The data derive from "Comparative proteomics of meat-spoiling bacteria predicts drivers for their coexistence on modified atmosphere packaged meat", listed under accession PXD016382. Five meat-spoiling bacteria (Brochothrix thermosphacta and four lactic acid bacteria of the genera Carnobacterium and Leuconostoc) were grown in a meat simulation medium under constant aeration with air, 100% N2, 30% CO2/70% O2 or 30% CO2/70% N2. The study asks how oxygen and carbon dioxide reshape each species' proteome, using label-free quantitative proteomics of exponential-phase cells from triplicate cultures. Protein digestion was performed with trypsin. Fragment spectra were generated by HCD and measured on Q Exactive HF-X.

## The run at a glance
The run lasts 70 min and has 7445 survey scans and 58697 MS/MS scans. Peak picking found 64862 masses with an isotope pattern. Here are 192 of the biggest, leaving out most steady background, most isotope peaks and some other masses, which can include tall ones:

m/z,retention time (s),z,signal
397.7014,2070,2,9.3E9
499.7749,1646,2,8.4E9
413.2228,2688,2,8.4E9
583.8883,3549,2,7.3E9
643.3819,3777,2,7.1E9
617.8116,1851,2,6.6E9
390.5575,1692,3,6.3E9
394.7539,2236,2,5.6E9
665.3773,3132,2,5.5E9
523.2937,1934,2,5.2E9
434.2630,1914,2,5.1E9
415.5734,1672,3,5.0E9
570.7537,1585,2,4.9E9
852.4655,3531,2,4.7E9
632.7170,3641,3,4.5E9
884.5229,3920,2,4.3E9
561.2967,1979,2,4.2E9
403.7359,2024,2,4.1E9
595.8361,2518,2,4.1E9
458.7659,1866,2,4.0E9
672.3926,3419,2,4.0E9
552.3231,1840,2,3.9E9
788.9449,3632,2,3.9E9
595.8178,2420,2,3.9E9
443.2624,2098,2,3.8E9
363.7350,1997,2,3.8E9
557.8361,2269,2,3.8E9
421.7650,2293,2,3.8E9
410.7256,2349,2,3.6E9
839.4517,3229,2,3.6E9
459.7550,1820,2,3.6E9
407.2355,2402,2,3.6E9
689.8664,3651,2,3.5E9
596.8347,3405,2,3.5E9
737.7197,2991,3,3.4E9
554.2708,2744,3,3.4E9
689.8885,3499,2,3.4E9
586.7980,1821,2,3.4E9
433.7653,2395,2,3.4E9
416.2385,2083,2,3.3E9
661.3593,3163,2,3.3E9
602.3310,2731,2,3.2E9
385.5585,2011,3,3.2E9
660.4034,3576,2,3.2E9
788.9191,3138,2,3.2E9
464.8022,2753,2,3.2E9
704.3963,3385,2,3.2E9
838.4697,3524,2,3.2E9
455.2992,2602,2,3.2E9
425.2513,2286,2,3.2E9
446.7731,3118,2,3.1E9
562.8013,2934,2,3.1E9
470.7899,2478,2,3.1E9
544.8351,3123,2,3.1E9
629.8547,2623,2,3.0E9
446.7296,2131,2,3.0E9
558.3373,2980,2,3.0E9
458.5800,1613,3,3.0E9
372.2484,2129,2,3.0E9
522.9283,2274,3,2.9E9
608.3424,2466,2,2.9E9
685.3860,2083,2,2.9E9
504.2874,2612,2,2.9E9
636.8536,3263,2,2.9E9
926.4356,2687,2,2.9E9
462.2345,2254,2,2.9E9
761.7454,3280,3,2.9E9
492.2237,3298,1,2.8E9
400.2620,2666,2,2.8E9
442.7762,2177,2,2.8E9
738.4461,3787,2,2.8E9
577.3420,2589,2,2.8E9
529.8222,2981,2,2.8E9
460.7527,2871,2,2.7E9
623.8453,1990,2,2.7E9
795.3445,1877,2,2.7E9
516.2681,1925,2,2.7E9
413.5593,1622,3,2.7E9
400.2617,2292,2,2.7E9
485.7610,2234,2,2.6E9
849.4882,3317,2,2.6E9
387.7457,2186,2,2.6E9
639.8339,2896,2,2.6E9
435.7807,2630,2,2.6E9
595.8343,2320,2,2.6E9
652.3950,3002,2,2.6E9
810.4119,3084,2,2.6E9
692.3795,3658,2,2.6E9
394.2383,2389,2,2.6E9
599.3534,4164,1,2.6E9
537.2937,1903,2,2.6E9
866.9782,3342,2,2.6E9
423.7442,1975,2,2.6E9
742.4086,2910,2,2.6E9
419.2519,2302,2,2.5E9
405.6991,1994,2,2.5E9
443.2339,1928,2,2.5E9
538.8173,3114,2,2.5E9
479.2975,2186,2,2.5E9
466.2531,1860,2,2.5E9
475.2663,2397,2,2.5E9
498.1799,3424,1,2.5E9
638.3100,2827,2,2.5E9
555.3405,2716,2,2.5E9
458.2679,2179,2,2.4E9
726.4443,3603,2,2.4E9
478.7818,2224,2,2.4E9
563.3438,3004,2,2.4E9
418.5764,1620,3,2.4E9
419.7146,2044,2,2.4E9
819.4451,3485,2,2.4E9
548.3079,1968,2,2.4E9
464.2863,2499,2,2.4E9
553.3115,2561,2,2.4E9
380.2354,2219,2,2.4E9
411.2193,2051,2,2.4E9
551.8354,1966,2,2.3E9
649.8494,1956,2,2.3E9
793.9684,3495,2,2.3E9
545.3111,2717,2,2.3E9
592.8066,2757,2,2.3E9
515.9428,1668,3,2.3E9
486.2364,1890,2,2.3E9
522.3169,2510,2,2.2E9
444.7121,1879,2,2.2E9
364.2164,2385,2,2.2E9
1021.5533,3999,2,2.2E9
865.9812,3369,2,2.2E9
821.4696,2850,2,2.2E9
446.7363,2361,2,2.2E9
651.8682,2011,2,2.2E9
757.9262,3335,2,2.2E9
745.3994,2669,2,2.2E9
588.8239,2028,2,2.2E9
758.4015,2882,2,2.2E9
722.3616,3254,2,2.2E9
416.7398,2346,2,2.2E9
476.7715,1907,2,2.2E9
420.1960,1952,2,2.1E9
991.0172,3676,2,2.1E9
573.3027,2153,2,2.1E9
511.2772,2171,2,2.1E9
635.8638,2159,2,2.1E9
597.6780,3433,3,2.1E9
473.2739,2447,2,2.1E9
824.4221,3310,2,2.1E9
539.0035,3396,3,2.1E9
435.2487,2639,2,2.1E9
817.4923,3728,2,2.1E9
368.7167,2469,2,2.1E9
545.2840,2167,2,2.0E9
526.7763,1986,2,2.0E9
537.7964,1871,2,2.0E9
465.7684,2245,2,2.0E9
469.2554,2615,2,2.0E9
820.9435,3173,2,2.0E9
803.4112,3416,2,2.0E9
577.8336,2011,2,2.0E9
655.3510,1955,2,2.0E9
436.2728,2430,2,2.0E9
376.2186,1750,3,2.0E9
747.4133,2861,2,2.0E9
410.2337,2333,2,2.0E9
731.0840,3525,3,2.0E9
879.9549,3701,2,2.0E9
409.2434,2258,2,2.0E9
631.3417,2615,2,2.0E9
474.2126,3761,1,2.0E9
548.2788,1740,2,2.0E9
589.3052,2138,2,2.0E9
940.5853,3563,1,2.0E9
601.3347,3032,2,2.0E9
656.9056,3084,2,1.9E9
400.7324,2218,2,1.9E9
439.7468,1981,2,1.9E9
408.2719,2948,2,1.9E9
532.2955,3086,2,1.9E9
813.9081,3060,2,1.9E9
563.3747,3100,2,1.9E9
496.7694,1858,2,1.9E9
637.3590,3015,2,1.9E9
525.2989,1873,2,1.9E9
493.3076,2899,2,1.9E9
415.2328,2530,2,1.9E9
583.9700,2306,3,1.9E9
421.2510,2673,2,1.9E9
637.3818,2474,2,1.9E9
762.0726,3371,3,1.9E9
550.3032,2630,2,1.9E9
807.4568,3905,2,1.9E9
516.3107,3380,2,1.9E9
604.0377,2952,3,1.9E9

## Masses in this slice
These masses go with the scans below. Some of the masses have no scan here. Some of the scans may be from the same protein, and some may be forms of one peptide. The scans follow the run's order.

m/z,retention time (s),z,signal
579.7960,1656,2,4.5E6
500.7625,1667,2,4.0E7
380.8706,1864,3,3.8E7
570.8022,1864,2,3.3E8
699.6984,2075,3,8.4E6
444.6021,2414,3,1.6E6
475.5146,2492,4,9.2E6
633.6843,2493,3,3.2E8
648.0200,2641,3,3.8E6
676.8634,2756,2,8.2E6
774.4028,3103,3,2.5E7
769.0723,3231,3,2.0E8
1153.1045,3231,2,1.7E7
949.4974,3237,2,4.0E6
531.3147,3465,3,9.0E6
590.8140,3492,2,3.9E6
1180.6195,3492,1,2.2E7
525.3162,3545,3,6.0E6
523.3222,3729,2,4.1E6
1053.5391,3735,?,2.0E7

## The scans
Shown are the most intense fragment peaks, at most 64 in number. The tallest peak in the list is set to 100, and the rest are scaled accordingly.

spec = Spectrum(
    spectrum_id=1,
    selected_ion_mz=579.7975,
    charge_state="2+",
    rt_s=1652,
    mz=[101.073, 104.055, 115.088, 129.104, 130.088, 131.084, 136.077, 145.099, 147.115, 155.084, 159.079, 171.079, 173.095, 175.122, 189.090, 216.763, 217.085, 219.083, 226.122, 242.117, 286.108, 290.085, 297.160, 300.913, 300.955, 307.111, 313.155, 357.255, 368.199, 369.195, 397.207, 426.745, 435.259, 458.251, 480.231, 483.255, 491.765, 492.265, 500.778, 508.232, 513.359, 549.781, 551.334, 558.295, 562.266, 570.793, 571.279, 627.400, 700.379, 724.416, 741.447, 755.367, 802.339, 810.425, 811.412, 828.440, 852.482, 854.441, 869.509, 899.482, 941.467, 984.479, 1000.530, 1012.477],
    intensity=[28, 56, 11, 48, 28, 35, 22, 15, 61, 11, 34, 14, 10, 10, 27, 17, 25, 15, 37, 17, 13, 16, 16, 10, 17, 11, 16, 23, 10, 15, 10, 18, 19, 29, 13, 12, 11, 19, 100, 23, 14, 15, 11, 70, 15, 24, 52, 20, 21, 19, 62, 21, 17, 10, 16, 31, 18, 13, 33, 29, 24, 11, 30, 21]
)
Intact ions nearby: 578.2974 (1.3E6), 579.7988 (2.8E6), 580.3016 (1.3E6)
Fragment ions: imm(Q) = 101.073 | imm(M) = 104.055 | y1-H2O = 129.104 | y1-NH3 = 130.088 | y1 = 147.115 | b2 = 290.085 | y3 = 357.255 | y7-NH3++ = 426.745 | y7++ = 435.259 | y8-NH3++ = 492.265 | y8++ = 500.778 | y4 = 513.359 | p-H2O++ = 570.793 | p-NH3++ = 571.279 | y5 = 627.400 | y6-NH3 = 724.416 | y6 = 741.447 | b6 = 802.339 | y7-NH3 = 852.482 | y7 = 869.509 | a8 = 984.479 | b8 = 1012.477
Ranking: {"[Carbamyl]-DMQNNRPIK": "85%"}
From: Acetolactate synthase AlsS (CNY62_11360, A0A1D2LI52)

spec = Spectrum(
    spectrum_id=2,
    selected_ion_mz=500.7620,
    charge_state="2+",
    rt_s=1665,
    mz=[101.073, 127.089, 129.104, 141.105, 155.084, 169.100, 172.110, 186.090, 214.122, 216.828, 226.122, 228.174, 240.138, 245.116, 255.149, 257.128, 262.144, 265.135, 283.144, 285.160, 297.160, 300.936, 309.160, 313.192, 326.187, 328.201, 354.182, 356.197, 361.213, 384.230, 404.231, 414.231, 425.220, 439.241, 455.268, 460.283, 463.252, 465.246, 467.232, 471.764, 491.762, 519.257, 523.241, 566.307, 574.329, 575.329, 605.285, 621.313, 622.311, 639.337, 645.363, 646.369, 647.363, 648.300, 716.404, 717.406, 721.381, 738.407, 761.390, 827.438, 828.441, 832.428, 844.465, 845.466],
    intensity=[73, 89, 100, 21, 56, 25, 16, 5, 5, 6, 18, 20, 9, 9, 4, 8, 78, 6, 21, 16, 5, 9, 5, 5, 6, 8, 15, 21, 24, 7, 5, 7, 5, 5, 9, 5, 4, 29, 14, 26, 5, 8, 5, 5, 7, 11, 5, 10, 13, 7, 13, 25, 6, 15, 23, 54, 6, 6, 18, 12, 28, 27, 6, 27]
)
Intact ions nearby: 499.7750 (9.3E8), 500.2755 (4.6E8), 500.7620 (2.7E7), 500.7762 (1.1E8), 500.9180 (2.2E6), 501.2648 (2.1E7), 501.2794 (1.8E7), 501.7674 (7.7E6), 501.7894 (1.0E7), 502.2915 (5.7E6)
Fragment ions: imm(Q) = 101.073 | a2 = 141.105 | b2 = 169.100 | b3 = 240.138 | y3 = 404.231 | y8++ = 465.246 | p-H2O++ = 491.762 | y4 = 519.257 | y5 = 648.300 | y6 = 761.390 | y7 = 832.428
Ranking: {"APALEDQTR": "90%"}
From: Acetolactate synthase AlsS (CNY62_11360, A0A1D2LI52)
Likely also present: GPQAANVVKD (2+, m/z 499.78): b2 = 155.084 | y2 = 262.144 | b3 = 283.144 | b4 = 354.182 | y3 = 361.213 | b5 = 425.220 | y4 = 460.283 | y5 = 574.329 | y6 = 645.363 | y7 = 716.404 | y8 = 844.465

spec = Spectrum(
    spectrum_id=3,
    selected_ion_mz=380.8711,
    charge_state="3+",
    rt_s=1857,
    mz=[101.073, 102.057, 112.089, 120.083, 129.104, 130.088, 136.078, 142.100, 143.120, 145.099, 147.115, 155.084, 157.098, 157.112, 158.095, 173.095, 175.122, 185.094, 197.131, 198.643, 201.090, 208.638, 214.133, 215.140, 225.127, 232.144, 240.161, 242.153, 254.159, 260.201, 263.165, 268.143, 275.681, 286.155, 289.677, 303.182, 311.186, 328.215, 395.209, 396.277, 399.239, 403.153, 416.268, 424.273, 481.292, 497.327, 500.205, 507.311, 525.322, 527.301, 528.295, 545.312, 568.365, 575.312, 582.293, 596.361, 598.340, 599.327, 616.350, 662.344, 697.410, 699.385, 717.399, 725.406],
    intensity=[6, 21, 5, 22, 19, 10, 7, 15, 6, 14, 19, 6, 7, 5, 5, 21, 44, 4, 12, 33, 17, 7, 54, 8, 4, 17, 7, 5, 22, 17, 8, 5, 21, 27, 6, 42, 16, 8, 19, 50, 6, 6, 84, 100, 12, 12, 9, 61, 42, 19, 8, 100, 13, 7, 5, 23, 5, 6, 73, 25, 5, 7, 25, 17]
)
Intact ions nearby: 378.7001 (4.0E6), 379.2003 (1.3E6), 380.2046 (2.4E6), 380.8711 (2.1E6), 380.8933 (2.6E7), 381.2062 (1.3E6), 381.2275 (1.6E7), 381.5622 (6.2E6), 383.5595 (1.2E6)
Fragment ions: imm(F) = 120.083 | imm(Y) = 136.078 | y1-NH3 = 158.095 | y1 = 175.122 | y2 = 232.144 | y3 = 395.209 | b5-NH3 = 582.293 | b5 = 599.327
Ranking: {"KLENNFYGR": "90%"}
From: Acetolactate synthase AlsS (CNY62_11360, A0A1D2LI52)

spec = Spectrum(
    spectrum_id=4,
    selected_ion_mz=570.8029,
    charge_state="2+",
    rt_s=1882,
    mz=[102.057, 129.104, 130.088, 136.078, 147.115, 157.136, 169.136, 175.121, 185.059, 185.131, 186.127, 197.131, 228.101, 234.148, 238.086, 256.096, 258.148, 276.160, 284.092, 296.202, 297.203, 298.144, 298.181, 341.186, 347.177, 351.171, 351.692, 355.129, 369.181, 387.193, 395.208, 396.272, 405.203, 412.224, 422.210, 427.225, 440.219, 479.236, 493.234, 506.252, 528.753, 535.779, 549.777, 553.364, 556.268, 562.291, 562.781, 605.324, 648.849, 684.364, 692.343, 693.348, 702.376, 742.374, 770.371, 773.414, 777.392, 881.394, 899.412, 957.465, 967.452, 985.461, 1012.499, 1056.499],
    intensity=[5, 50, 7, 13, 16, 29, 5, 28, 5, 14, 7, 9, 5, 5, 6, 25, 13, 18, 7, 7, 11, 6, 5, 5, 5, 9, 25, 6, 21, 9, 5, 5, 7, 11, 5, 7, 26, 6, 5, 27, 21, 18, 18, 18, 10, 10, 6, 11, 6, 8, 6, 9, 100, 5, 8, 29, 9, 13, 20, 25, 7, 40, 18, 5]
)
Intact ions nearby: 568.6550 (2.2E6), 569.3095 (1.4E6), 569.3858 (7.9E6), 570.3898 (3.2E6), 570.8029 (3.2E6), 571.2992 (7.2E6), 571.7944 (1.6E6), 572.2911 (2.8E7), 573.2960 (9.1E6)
Fragment ions: imm(E) = 102.057 | imm(Y) = 136.078 | y1 = 175.121 | y3 = 395.208 | p-NH3++ = 562.291 | y6 = 770.371 | y7 = 899.412 | y8 = 1012.499
Ranking: {"KLENNFYGR": "90%"}
From: Acetolactate synthase AlsS (CNY62_11360, A0A1D2LI52)

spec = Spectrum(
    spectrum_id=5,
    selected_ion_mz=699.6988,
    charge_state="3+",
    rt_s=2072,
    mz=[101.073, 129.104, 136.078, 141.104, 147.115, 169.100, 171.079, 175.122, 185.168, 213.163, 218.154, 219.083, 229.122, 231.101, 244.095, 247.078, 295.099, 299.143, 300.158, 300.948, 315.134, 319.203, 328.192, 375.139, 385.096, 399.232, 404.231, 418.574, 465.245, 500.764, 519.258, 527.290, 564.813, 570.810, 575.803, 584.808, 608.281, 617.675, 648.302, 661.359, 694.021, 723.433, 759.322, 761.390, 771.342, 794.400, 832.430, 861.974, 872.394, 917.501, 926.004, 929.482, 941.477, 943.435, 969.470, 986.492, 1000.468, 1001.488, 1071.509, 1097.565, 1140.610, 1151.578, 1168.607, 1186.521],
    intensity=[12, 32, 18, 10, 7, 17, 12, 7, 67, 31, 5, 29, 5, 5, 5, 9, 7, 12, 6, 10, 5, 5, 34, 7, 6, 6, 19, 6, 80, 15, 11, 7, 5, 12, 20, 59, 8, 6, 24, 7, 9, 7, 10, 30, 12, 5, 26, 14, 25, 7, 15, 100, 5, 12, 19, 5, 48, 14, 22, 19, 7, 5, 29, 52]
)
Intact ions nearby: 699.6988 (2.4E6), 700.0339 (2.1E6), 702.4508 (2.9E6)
Against scan 2, this peptide measures about 1096.57 Da heavier. The peaks in common include scan 2's y3, y4, y5, y6, y7 and y8++.
Fragment ions: imm(Q) = 101.073 | int(AP-CO) = 141.104 | int(AP) = 169.100 | y1 = 175.122 | a2 = 219.083 | int(DQ) = 244.095 | b2 = 247.078 | b3 = 375.139 | y3 = 404.231 | y8++ = 465.245 | y9++ = 500.764 | y4 = 519.258 | y10++ = 564.813 | b10-H2O++ = 575.803 | b10++ = 584.808 | y16+++ = 617.675 | y5 = 648.302 | y17+++ = 661.359 | p-NH3+++ = 694.021 | b6 = 759.322 | y6 = 761.390 | y7 = 832.430 | y15++ = 861.974 | y16-NH3++ = 917.501 | y16++ = 926.004 | y8 = 929.482 | a8 = 941.477 | b8 = 969.470 | b9 = 1097.565 | a10 = 1140.610 | b10-NH3 = 1151.578 | b10 = 1168.607
Ranking: {"DMQNNRPIKAPALEDQTR": "99%"}
From: Acetolactate synthase AlsS (CNY62_11360, A0A1D2LI52)
Likely also present: VLDAGATYC[Carbamidomethyl]ETAK (2+, m/z 699.84): y1 = 147.115 | b2 = 213.163 | y2 = 218.154 | y3 = 319.203 | b3 = 328.192 | b4 = 399.232 | b6 = 527.290 | y5 = 608.281 | y6 = 771.342 | y7 = 872.394 | y8 = 943.435 | y11 = 1186.521

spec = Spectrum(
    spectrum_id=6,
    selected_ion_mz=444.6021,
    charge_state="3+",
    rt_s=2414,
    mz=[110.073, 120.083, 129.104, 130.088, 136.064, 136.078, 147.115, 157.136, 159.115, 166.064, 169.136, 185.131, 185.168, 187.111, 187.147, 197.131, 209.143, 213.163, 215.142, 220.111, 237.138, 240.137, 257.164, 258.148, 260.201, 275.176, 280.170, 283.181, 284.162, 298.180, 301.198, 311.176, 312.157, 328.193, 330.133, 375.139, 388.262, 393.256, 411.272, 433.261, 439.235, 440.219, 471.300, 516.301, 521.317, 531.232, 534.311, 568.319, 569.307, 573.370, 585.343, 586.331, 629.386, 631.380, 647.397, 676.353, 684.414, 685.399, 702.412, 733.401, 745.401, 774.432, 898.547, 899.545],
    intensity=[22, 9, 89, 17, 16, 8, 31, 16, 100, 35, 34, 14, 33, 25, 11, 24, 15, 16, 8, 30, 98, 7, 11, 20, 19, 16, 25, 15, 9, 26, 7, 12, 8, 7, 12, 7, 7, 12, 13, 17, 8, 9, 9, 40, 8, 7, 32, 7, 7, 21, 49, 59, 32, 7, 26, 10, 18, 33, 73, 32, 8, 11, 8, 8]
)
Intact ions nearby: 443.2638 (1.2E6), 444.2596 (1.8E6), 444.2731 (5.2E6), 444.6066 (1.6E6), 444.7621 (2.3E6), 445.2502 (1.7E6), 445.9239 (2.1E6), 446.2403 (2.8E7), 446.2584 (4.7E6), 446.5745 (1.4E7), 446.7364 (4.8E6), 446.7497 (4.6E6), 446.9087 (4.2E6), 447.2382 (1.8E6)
Fragment ions: imm(H) = 110.073 | y1-H2O = 129.104 | y1-NH3 = 130.088 | y1 = 147.115 | a2 = 209.143 | b2 = 237.138 | y2-H2O = 257.164 | y2-NH3 = 258.148 | y2 = 275.176 | int(PVT-H2O) = 280.170 | int(PVT) = 298.180 | int(N[Ammonia-loss]TL) = 312.157 | y3 = 388.262 | b4 = 433.261 | int(N[Ammonia-loss]TLQ) = 440.219 | y4-H2O = 471.300 | b5-H2O = 516.301 | b5 = 534.311 | y5-H2O = 568.319 | y5-NH3 = 569.307 | y5 = 586.331 | b6-H2O = 629.386 | b6 = 647.397 | y6 = 685.399
Ranking: {"VHPVTLVN[Ammonia-loss]TLQK": "75%"}
From: Acetolactate synthase AlsS (CNY62_11360, A0A1D2LI52), if the peptide is right

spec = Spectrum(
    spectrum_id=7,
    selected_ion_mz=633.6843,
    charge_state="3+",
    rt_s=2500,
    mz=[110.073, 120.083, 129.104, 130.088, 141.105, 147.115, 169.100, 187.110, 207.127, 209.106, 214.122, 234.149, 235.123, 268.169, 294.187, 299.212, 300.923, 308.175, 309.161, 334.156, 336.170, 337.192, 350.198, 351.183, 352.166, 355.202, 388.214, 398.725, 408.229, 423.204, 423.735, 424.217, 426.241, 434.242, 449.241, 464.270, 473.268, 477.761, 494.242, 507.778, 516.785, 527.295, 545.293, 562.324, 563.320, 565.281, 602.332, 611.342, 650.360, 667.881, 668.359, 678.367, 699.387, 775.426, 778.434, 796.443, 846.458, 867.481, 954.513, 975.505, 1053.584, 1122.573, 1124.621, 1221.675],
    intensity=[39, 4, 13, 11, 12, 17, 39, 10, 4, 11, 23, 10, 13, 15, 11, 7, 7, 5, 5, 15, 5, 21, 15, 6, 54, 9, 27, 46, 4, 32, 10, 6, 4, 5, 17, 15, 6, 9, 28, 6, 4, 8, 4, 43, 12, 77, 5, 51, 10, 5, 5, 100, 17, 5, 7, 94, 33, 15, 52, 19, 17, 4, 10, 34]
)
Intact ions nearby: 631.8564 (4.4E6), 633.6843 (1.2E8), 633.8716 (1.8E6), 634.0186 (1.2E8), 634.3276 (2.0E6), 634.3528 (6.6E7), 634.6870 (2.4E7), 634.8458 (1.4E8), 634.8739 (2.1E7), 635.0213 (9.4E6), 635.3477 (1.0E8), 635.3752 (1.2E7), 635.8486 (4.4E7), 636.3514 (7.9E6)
Fragment ions: imm(H) = 110.073 | y1-H2O = 129.104 | y1-NH3 = 130.088 | int(PA-CO) = 141.105 | y1 = 147.115 | int(PA) = 169.100 | a2 = 187.110 | int(PH-CO) = 207.127 | int(HA) = 209.106 | int(AAA) = 214.122 | y2 = 234.149 | int(PH) = 235.123 | int(PAV) = 268.169 | int(VHA) = 308.175 | b3-H2O = 334.156 | y7++ = 350.198 | int(HAAA) = 351.183 | b3 = 352.166 | int(PAVS) = 355.202 | b8++ = 388.214 | y8++ = 398.725 | b4 = 423.204 | b9++ = 423.735 | int(PAVSA) = 426.241 | y9++ = 434.242 | y5 = 449.241 | b10++ = 473.268 | y10++ = 477.761 | b5 = 494.242 | b11-H2O++ = 507.778 | b11++ = 516.785 | y11++ = 527.295 | y6 = 562.324 | b6 = 565.281 | y13-H2O++ = 602.332 | y13++ = 611.342 | y14++ = 667.881 | b7 = 678.367 | y7 = 699.387 | b8 = 775.426 | y8-H2O = 778.434 | y8 = 796.443 | b9 = 846.458 | y9 = 867.481 | y10 = 954.513 | y11 = 1053.584 | y12 = 1124.621 | y13 = 1221.675
Ranking: {"DVHAAAIPAVSAPHLGSASK": "99%"}
From: Acetolactate synthase AlsS (CNY62_11360, A0A1D2LI52)

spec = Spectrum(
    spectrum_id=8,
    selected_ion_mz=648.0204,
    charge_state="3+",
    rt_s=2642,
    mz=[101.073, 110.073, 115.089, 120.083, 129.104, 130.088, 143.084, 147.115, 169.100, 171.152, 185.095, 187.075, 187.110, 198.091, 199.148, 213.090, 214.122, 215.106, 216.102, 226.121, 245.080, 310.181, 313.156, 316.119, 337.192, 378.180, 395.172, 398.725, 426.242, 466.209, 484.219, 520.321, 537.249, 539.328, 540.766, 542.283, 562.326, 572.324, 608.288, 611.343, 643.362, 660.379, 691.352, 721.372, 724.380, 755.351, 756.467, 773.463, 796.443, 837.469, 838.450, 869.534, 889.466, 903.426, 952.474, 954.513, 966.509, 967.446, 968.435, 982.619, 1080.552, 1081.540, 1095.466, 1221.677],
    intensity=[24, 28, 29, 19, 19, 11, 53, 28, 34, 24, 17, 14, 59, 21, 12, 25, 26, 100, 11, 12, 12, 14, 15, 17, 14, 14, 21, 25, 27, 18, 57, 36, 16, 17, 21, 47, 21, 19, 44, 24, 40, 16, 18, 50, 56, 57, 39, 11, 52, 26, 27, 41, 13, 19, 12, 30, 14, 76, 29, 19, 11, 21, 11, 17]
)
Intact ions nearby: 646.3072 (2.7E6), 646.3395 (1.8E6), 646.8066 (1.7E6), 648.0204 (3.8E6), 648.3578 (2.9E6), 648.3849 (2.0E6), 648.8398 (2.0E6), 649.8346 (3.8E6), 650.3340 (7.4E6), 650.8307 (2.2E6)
Fragment ions: -
Ranking: unidentified

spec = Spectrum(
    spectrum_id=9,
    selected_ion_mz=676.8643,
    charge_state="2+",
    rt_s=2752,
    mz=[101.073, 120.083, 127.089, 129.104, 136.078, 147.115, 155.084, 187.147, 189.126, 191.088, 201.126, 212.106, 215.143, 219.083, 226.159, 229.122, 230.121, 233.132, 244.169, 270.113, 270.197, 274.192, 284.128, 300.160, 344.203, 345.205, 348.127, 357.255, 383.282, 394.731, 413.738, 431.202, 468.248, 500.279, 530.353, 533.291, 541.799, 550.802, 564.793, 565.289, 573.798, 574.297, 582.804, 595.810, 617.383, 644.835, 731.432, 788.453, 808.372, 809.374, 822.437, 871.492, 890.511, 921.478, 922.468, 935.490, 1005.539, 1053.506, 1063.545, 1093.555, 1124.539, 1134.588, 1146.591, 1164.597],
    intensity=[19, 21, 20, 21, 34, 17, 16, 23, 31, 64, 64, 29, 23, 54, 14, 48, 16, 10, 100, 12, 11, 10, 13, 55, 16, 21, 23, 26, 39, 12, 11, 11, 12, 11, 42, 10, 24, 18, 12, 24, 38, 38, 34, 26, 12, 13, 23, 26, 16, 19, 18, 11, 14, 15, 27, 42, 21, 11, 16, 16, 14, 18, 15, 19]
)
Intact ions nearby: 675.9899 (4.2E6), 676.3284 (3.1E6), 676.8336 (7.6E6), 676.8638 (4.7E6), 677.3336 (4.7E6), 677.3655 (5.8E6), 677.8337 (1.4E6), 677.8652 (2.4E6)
Fragment ions: imm(Q) = 101.073 | imm(F) = 120.083 | y2 = 189.126 | b2 = 270.197 | b3 = 383.282 | b7++ = 394.731 | b8++ = 468.248 | b4 = 530.353 | b10-H2O++ = 573.798 | b10-H2O++ iso1 = 574.297 | b10++ = 582.804 | b5 = 617.383 | b6 = 731.432 | b7 = 788.453 | b8-CH4SO = 871.492 | b8 = 935.490 | b9 = 1063.545 | b10-H2O = 1146.591 | b10 = 1164.597
Ranking: {"RLLFSNGM[Oxidation]QTLG": "99%"}
From: Acetolactate synthase AlsS (CNY62_11360, A0A1D2LI52)

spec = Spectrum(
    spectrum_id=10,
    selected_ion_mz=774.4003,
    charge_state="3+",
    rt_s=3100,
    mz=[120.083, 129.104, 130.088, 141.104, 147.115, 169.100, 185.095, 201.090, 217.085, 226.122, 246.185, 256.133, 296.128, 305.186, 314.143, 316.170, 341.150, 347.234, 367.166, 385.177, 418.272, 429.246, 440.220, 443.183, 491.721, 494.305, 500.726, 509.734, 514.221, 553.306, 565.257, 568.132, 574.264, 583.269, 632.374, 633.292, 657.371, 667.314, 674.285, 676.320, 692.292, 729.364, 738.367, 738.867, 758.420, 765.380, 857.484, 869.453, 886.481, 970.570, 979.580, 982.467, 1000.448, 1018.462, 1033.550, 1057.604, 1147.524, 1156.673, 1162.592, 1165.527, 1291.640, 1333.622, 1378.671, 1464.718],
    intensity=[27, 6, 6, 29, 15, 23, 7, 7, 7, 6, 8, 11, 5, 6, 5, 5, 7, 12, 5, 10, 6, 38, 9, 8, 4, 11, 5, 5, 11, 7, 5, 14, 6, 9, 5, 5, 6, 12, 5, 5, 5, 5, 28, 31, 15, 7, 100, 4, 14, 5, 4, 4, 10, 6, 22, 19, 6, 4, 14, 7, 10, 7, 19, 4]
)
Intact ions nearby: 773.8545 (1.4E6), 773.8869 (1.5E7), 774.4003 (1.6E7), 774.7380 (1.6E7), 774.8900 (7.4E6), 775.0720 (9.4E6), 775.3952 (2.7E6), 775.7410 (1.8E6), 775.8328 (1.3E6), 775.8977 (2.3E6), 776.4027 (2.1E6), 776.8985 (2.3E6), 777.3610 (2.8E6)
Fragment ions: imm(F) = 120.083 | y1-H2O = 129.104 | y1-NH3 = 130.088 | y1 = 147.115 | b2 = 201.090 | int(PQ) = 226.122 | y3 = 305.186 | int(PQD) = 341.150 | y4 = 418.272 | y8++ = 429.246 | int(PQDV) = 440.220 | b10-H2O++ = 500.726 | b10++ = 509.734 | int(PQDVI) = 553.306 | b11-H2O++ = 574.264 | b11++ = 583.269 | y6 = 632.374 | b13-H2O++ = 667.314 | b6-H2O = 674.285 | b13++ = 676.320 | b6 = 692.292 | y15-NH3++ = 758.420 | y8 = 857.484 | y9 = 970.570 | b10-H2O = 1000.448 | b10 = 1018.462 | y10 = 1057.604 | b11-H2O = 1147.524 | y11 = 1156.673 | b11 = 1165.527 | b13-H2O = 1333.622 | b14 = 1464.718
Ranking: {"EAMM[Oxidation]GRPGATFVSIPQDVISAK": "65%", "EAM[Oxidation]MGRPGATFVSIPQDVISAK": "20%"}
From: Acetolactate synthase AlsS (CNY62_11360, A0A1D2LI52)
Likely also present: APSEEFQTYFTVK (2+, m/z 773.89): b2 = 169.100 | y2 = 246.185 | b3 = 256.133 | y3 = 347.234 | b4 = 385.177 | y4 = 494.305 | b5 = 514.221 | y5 = 657.371 | y7 = 886.481 | y8 = 1033.550 | y9 = 1162.592 | y10 = 1291.640 | y11 = 1378.671

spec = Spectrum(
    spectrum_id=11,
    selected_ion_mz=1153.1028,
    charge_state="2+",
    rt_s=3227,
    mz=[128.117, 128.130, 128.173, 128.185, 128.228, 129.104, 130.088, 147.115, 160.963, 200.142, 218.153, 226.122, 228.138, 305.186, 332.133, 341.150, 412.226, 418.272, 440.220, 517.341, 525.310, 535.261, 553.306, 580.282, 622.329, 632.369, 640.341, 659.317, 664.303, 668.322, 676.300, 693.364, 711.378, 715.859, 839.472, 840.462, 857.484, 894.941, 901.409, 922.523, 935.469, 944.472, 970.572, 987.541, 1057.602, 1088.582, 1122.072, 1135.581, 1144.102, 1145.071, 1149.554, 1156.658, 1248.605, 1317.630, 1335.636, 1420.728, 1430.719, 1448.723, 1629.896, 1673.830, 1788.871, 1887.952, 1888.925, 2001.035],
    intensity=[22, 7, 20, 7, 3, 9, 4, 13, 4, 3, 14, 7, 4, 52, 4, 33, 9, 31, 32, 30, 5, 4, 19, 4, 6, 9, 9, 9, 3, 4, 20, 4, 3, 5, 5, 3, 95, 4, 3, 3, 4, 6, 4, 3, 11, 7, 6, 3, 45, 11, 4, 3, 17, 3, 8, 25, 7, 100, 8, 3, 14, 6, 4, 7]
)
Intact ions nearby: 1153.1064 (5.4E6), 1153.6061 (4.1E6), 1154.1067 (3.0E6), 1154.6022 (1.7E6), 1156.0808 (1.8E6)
Fragment ions: y1-H2O = 129.104 | y1-NH3 = 130.088 | y1 = 147.115 | y2-H2O = 200.142 | y2 = 218.153 | int(PQ) = 226.122 | y3 = 305.186 | b3 = 332.133 | int(PQD) = 341.150 | y4 = 418.272 | int(PQDV) = 440.220 | y5 = 517.341 | int(PQDVI) = 553.306 | y6 = 632.369 | int(PQDVIS) = 640.341 | b13-H2O++ = 659.317 | b13++ = 668.322 | b6 = 676.300 | b14-H2O++ = 715.859 | y8-H2O = 839.472 | y8-NH3 = 840.462 | y8 = 857.484 | b17++ = 894.941 | b9 = 901.409 | b18-H2O++ = 935.469 | b18++ = 944.472 | y9 = 970.572 | y19++ = 987.541 | y10 = 1057.602 | y21++ = 1088.582 | p-H2O++ = 1144.102 | b12 = 1248.605 | b13-H2O = 1317.630 | b13 = 1335.636 | a14 = 1420.728 | b14-H2O = 1430.719 | b14 = 1448.723 | y16 = 1629.896 | b16 = 1673.830 | b17 = 1788.871 | b19 = 2001.035
Ranking: {"EAMMGRPGATFVSIPQDVISAK": "99%"}
From: Acetolactate synthase AlsS (CNY62_11360, A0A1D2LI52)

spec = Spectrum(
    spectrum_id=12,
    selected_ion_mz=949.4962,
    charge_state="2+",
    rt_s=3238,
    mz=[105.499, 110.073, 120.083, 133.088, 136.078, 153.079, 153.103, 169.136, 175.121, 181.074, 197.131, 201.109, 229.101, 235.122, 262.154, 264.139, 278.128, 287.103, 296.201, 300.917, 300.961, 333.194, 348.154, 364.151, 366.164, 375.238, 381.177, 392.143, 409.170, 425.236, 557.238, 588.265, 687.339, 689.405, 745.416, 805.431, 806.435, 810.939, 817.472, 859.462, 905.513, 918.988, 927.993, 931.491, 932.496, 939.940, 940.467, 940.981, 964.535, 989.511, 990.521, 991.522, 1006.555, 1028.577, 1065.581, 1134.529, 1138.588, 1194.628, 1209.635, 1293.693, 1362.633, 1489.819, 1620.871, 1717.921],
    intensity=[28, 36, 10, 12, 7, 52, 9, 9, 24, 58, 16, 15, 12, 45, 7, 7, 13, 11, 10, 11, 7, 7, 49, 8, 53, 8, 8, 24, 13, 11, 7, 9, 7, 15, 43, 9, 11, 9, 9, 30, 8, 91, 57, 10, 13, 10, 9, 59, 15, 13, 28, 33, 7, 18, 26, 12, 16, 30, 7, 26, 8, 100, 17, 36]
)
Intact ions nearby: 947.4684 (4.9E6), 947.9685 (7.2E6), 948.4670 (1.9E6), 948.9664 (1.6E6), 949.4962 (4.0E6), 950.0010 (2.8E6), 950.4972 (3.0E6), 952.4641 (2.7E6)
Fragment ions: imm(H) = 110.073 | imm(F) = 120.083 | a1 = 153.079 | int(PV-CO) = 169.136 | y1 = 175.121 | b1 = 181.074 | int(PV) = 197.131 | y2 = 262.154 | b2 = 278.128 | int(PVV) = 296.201 | y3 = 375.238 | a3 = 381.177 | b3 = 409.170 | y7 = 689.405 | y14++ = 745.416 | y15++ = 810.939 | y8 = 817.472 | y16++ = 859.462 | p-NH3++ = 940.981 | y9 = 964.535 | y10 = 1065.581 | y11 = 1194.628 | y12 = 1293.693 | y14 = 1489.819 | y15 = 1620.871 | y16 = 1717.921
Ranking: {"[Carbamyl]-HPMPVVETFQGSGIISR": "90%"}
From: Acetolactate synthase AlsS (CNY62_11360, A0A1D2LI52)

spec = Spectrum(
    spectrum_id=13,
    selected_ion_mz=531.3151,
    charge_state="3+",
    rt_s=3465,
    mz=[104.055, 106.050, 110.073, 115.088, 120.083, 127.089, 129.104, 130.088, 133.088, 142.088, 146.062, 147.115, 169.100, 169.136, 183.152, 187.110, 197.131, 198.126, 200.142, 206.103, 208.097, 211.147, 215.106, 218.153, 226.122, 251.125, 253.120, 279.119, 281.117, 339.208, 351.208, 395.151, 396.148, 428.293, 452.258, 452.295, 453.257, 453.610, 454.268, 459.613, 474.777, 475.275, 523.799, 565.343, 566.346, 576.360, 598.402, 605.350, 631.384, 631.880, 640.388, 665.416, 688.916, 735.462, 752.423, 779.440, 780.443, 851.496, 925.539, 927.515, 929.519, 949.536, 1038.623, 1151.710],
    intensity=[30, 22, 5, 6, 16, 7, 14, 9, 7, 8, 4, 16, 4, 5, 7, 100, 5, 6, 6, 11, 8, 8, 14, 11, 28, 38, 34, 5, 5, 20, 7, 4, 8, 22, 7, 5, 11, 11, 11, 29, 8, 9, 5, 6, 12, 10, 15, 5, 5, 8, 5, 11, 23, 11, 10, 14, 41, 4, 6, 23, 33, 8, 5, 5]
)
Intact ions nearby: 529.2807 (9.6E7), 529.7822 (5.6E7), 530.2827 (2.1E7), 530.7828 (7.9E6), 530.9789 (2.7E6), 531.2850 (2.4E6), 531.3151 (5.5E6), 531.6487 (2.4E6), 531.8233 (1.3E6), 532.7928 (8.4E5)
Fragment ions: imm(M) = 104.055 | imm(F) = 120.083 | y8++ = 474.777 | y8++ iso1 = 475.275 | y5 = 605.350 | y6 = 752.423 | y7 = 851.496
Ranking: {"LSEAKLPVFLLGM[Oxidation]R isolated at M+2": "40%"}
From: Acetolactate synthase AlsS (CNY62_11360, A0A1D2LI52), if the peptide is right

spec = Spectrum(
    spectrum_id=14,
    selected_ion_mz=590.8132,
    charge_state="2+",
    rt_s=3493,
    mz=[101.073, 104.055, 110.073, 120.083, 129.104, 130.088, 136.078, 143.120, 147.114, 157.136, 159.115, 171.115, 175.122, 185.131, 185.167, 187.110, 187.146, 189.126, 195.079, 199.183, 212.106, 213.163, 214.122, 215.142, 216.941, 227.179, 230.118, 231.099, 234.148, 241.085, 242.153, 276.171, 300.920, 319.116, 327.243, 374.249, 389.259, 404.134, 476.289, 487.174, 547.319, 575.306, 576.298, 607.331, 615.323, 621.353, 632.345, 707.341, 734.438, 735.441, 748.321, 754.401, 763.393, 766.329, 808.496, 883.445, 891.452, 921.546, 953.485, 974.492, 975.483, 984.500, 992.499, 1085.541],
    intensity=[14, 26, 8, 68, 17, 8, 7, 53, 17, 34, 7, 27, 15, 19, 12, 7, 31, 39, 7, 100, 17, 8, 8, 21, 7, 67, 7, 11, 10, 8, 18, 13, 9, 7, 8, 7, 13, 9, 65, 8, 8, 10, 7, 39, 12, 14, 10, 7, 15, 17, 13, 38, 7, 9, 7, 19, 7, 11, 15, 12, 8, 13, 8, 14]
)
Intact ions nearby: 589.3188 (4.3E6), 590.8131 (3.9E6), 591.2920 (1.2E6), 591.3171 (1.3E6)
Relative to scan 9, this peptide measures about 172.10 Da lighter. The peaks in common include scan 9's y2. Shifted by that mass: that scan's b8 to 763.393 (b7 here), b9 to 891.452 (b8 here), b10 to 992.499 (b9 here).
Fragment ions: imm(Q) = 101.073 | imm(M) = 104.055 | imm(F) = 120.083 | y2-H2O = 171.115 | y2 = 189.126 | a2 = 199.183 | b2 = 227.179 | b3 = 374.249 | b6-NH3 = 615.323 | b6 = 632.345 | b7 = 763.393 | b8 = 891.452 | b9-H2O = 974.492 | b9-NH3 = 975.483 | b9 = 992.499
Ranking: {"LLFSNGMQTLG": "99%"}
From: Acetolactate synthase AlsS (CNY62_11360, A0A1D2LI52)

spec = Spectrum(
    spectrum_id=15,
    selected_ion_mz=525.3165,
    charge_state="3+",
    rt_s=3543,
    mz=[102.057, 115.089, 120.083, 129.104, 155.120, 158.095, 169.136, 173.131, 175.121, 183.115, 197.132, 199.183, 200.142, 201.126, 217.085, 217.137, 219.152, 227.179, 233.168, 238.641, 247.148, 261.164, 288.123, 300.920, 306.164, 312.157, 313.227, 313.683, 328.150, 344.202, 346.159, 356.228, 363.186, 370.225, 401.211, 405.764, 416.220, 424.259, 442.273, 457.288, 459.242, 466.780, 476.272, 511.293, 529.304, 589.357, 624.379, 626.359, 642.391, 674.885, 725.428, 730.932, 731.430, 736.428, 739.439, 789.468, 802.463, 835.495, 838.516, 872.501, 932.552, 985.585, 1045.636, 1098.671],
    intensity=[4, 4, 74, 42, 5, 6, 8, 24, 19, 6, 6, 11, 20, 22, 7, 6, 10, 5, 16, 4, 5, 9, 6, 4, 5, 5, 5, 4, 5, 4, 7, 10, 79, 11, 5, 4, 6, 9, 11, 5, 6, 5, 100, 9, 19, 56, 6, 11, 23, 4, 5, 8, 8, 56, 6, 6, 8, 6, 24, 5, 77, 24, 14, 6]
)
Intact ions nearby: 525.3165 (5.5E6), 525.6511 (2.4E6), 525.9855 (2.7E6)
Fragment ions: imm(E) = 102.057 | imm(F) = 120.083 | y1-NH3 = 158.095 | int(PV-CO) = 169.136 | a2 = 173.131 | y1 = 175.121 | b2-H2O = 183.115 | int(PV) = 197.132 | int(LL-CO) = 199.183 | int(AK) = 200.142 | b2 = 201.126 | int(SE) = 217.085 | int(VF-CO) = 219.152 | int(LL) = 227.179 | int(FL-CO) = 233.168 | y4++ = 238.641 | int(VF) = 247.148 | int(FL) = 261.164 | int(SEA) = 288.123 | y2 = 306.164 | b3-H2O = 312.157 | int(AKL) = 313.227 | int(PVF) = 344.202 | y3-NH3 = 346.159 | y3 = 363.186 | b7++ = 370.225 | b4 = 401.211 | int(SEAK) = 416.220 | int(EAKL) = 442.273 | int(LPVF) = 457.288 | y4-NH3 = 459.242 | y8++ = 466.780 | y4 = 476.272 | b5-H2O = 511.293 | b5 = 529.304 | y5 = 589.357 | b6-H2O = 624.379 | b6 = 642.391 | y13++ = 730.932 | y13++ iso1 = 731.430 | y6 = 736.428 | b7 = 739.439 | y7 = 835.495 | b8 = 838.516 | y8 = 932.552 | b9 = 985.585 | y9 = 1045.636 | b10 = 1098.671
Ranking: {"LSEAKLPVFLLGMR": "99%"}
From: Acetolactate synthase AlsS (CNY62_11360, A0A1D2LI52)

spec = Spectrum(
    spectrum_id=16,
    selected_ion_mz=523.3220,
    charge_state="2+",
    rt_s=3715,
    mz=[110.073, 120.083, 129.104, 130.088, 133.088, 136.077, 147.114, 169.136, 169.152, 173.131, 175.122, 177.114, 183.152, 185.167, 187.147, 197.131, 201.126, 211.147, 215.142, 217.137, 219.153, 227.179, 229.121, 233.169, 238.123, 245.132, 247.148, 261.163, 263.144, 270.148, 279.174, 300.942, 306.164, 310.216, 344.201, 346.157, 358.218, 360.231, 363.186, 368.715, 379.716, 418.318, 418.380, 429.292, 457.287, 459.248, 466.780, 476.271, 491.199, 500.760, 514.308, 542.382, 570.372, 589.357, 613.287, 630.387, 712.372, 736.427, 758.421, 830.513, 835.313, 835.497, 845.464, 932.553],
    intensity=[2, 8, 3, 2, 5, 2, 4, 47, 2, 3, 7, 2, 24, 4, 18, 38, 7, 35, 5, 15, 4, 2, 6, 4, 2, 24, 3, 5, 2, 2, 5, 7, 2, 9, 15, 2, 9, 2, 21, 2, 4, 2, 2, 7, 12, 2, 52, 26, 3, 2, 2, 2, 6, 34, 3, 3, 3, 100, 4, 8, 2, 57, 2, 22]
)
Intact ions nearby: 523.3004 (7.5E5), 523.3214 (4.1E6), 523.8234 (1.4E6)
Against scan 15, this peptide measures about 528.30 Da lighter. Recurring here: scan 15's y2, y3, y4, y5, y6, y7, y8 and y8++. Moved by the same mass: scan 15's b7 to 211.147 (b2 here), b8 to 310.216 (b3 here), b9 to 457.287 (b4 here), b10 to 570.372 (b5 here).
Fragment ions: imm(F) = 120.083 | int(PV-CO) = 169.136 | y1 = 175.122 | a2 = 183.152 | int(PV) = 197.131 | b2 = 211.147 | int(VF-CO) = 219.153 | int(LL) = 227.179 | int(FL-CO) = 233.169 | int(VF) = 247.148 | int(FL) = 261.163 | y2 = 306.164 | b3 = 310.216 | int(PVF) = 344.201 | y3-NH3 = 346.157 | int(VFL) = 360.231 | y3 = 363.186 | y6++ = 368.715 | a4 = 429.292 | b4 = 457.287 | y4-NH3 = 459.248 | y8++ = 466.780 | y4 = 476.271 | b5 = 570.372 | y5 = 589.357 | y6 = 736.427 | y7 = 835.497 | y8 = 932.553
Ranking: {"LPVFLLGMR": "99%"}
From: Acetolactate synthase AlsS (CNY62_11360, A0A1D2LI52)

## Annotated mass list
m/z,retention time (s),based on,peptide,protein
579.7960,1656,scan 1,[Carbamyl]-DMQNNRPIK,Acetolactate synthase AlsS (A0A1D2LI52)
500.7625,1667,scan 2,APALEDQTR,Acetolactate synthase AlsS (A0A1D2LI52)
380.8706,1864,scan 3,KLENNFYGR,Acetolactate synthase AlsS (A0A1D2LI52)
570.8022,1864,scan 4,KLENNFYGR,Acetolactate synthase AlsS (A0A1D2LI52)
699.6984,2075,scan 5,DMQNNRPIKAPALEDQTR,Acetolactate synthase AlsS (A0A1D2LI52)
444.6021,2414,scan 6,VHPVTLVN[Ammonia-loss]TLQK (uncertain),"Acetolactate synthase AlsS (A0A1D2LI52), if the peptide is right"
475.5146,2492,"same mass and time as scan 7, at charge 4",DVHAAAIPAVSAPHLGSASK,Acetolactate synthase AlsS (A0A1D2LI52)
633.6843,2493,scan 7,DVHAAAIPAVSAPHLGSASK,Acetolactate synthase AlsS (A0A1D2LI52)
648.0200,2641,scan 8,no label,-
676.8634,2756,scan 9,RLLFSNGM[Oxidation]QTLG,Acetolactate synthase AlsS (A0A1D2LI52)
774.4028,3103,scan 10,EAMM[Oxidation]GRPGATFVSIPQDVISAK (site uncertain),Acetolactate synthase AlsS (A0A1D2LI52)
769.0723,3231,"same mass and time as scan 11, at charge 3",EAMMGRPGATFVSIPQDVISAK,Acetolactate synthase AlsS (A0A1D2LI52)
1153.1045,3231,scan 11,EAMMGRPGATFVSIPQDVISAK,Acetolactate synthase AlsS (A0A1D2LI52)
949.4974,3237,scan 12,[Carbamyl]-HPMPVVETFQGSGIISR,Acetolactate synthase AlsS (A0A1D2LI52)
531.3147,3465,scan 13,LSEAKLPVFLLGM[Oxidation]R isolated at M+2 (only a guess),"Acetolactate synthase AlsS (A0A1D2LI52), if the peptide is right"
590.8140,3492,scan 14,LLFSNGMQTLG,Acetolactate synthase AlsS (A0A1D2LI52)
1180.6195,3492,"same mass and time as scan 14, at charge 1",LLFSNGMQTLG,Acetolactate synthase AlsS (A0A1D2LI52)
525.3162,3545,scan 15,LSEAKLPVFLLGMR,Acetolactate synthase AlsS (A0A1D2LI52)
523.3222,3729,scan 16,LPVFLLGMR,Acetolactate synthase AlsS (A0A1D2LI52)
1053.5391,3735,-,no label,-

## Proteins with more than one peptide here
- Scans 1, 2, 3, 4, 5, 7, 9, 10, 11, 12, 14, 15 and 16: 11 peptides of Acetolactate synthase AlsS (CNY62_11360, A0A1D2LI52). These scans cover residues 155-196, 206-219, 236-261, 356-373 and 415-426 of its 562 residues. Scans 6 and 13 may belong here too.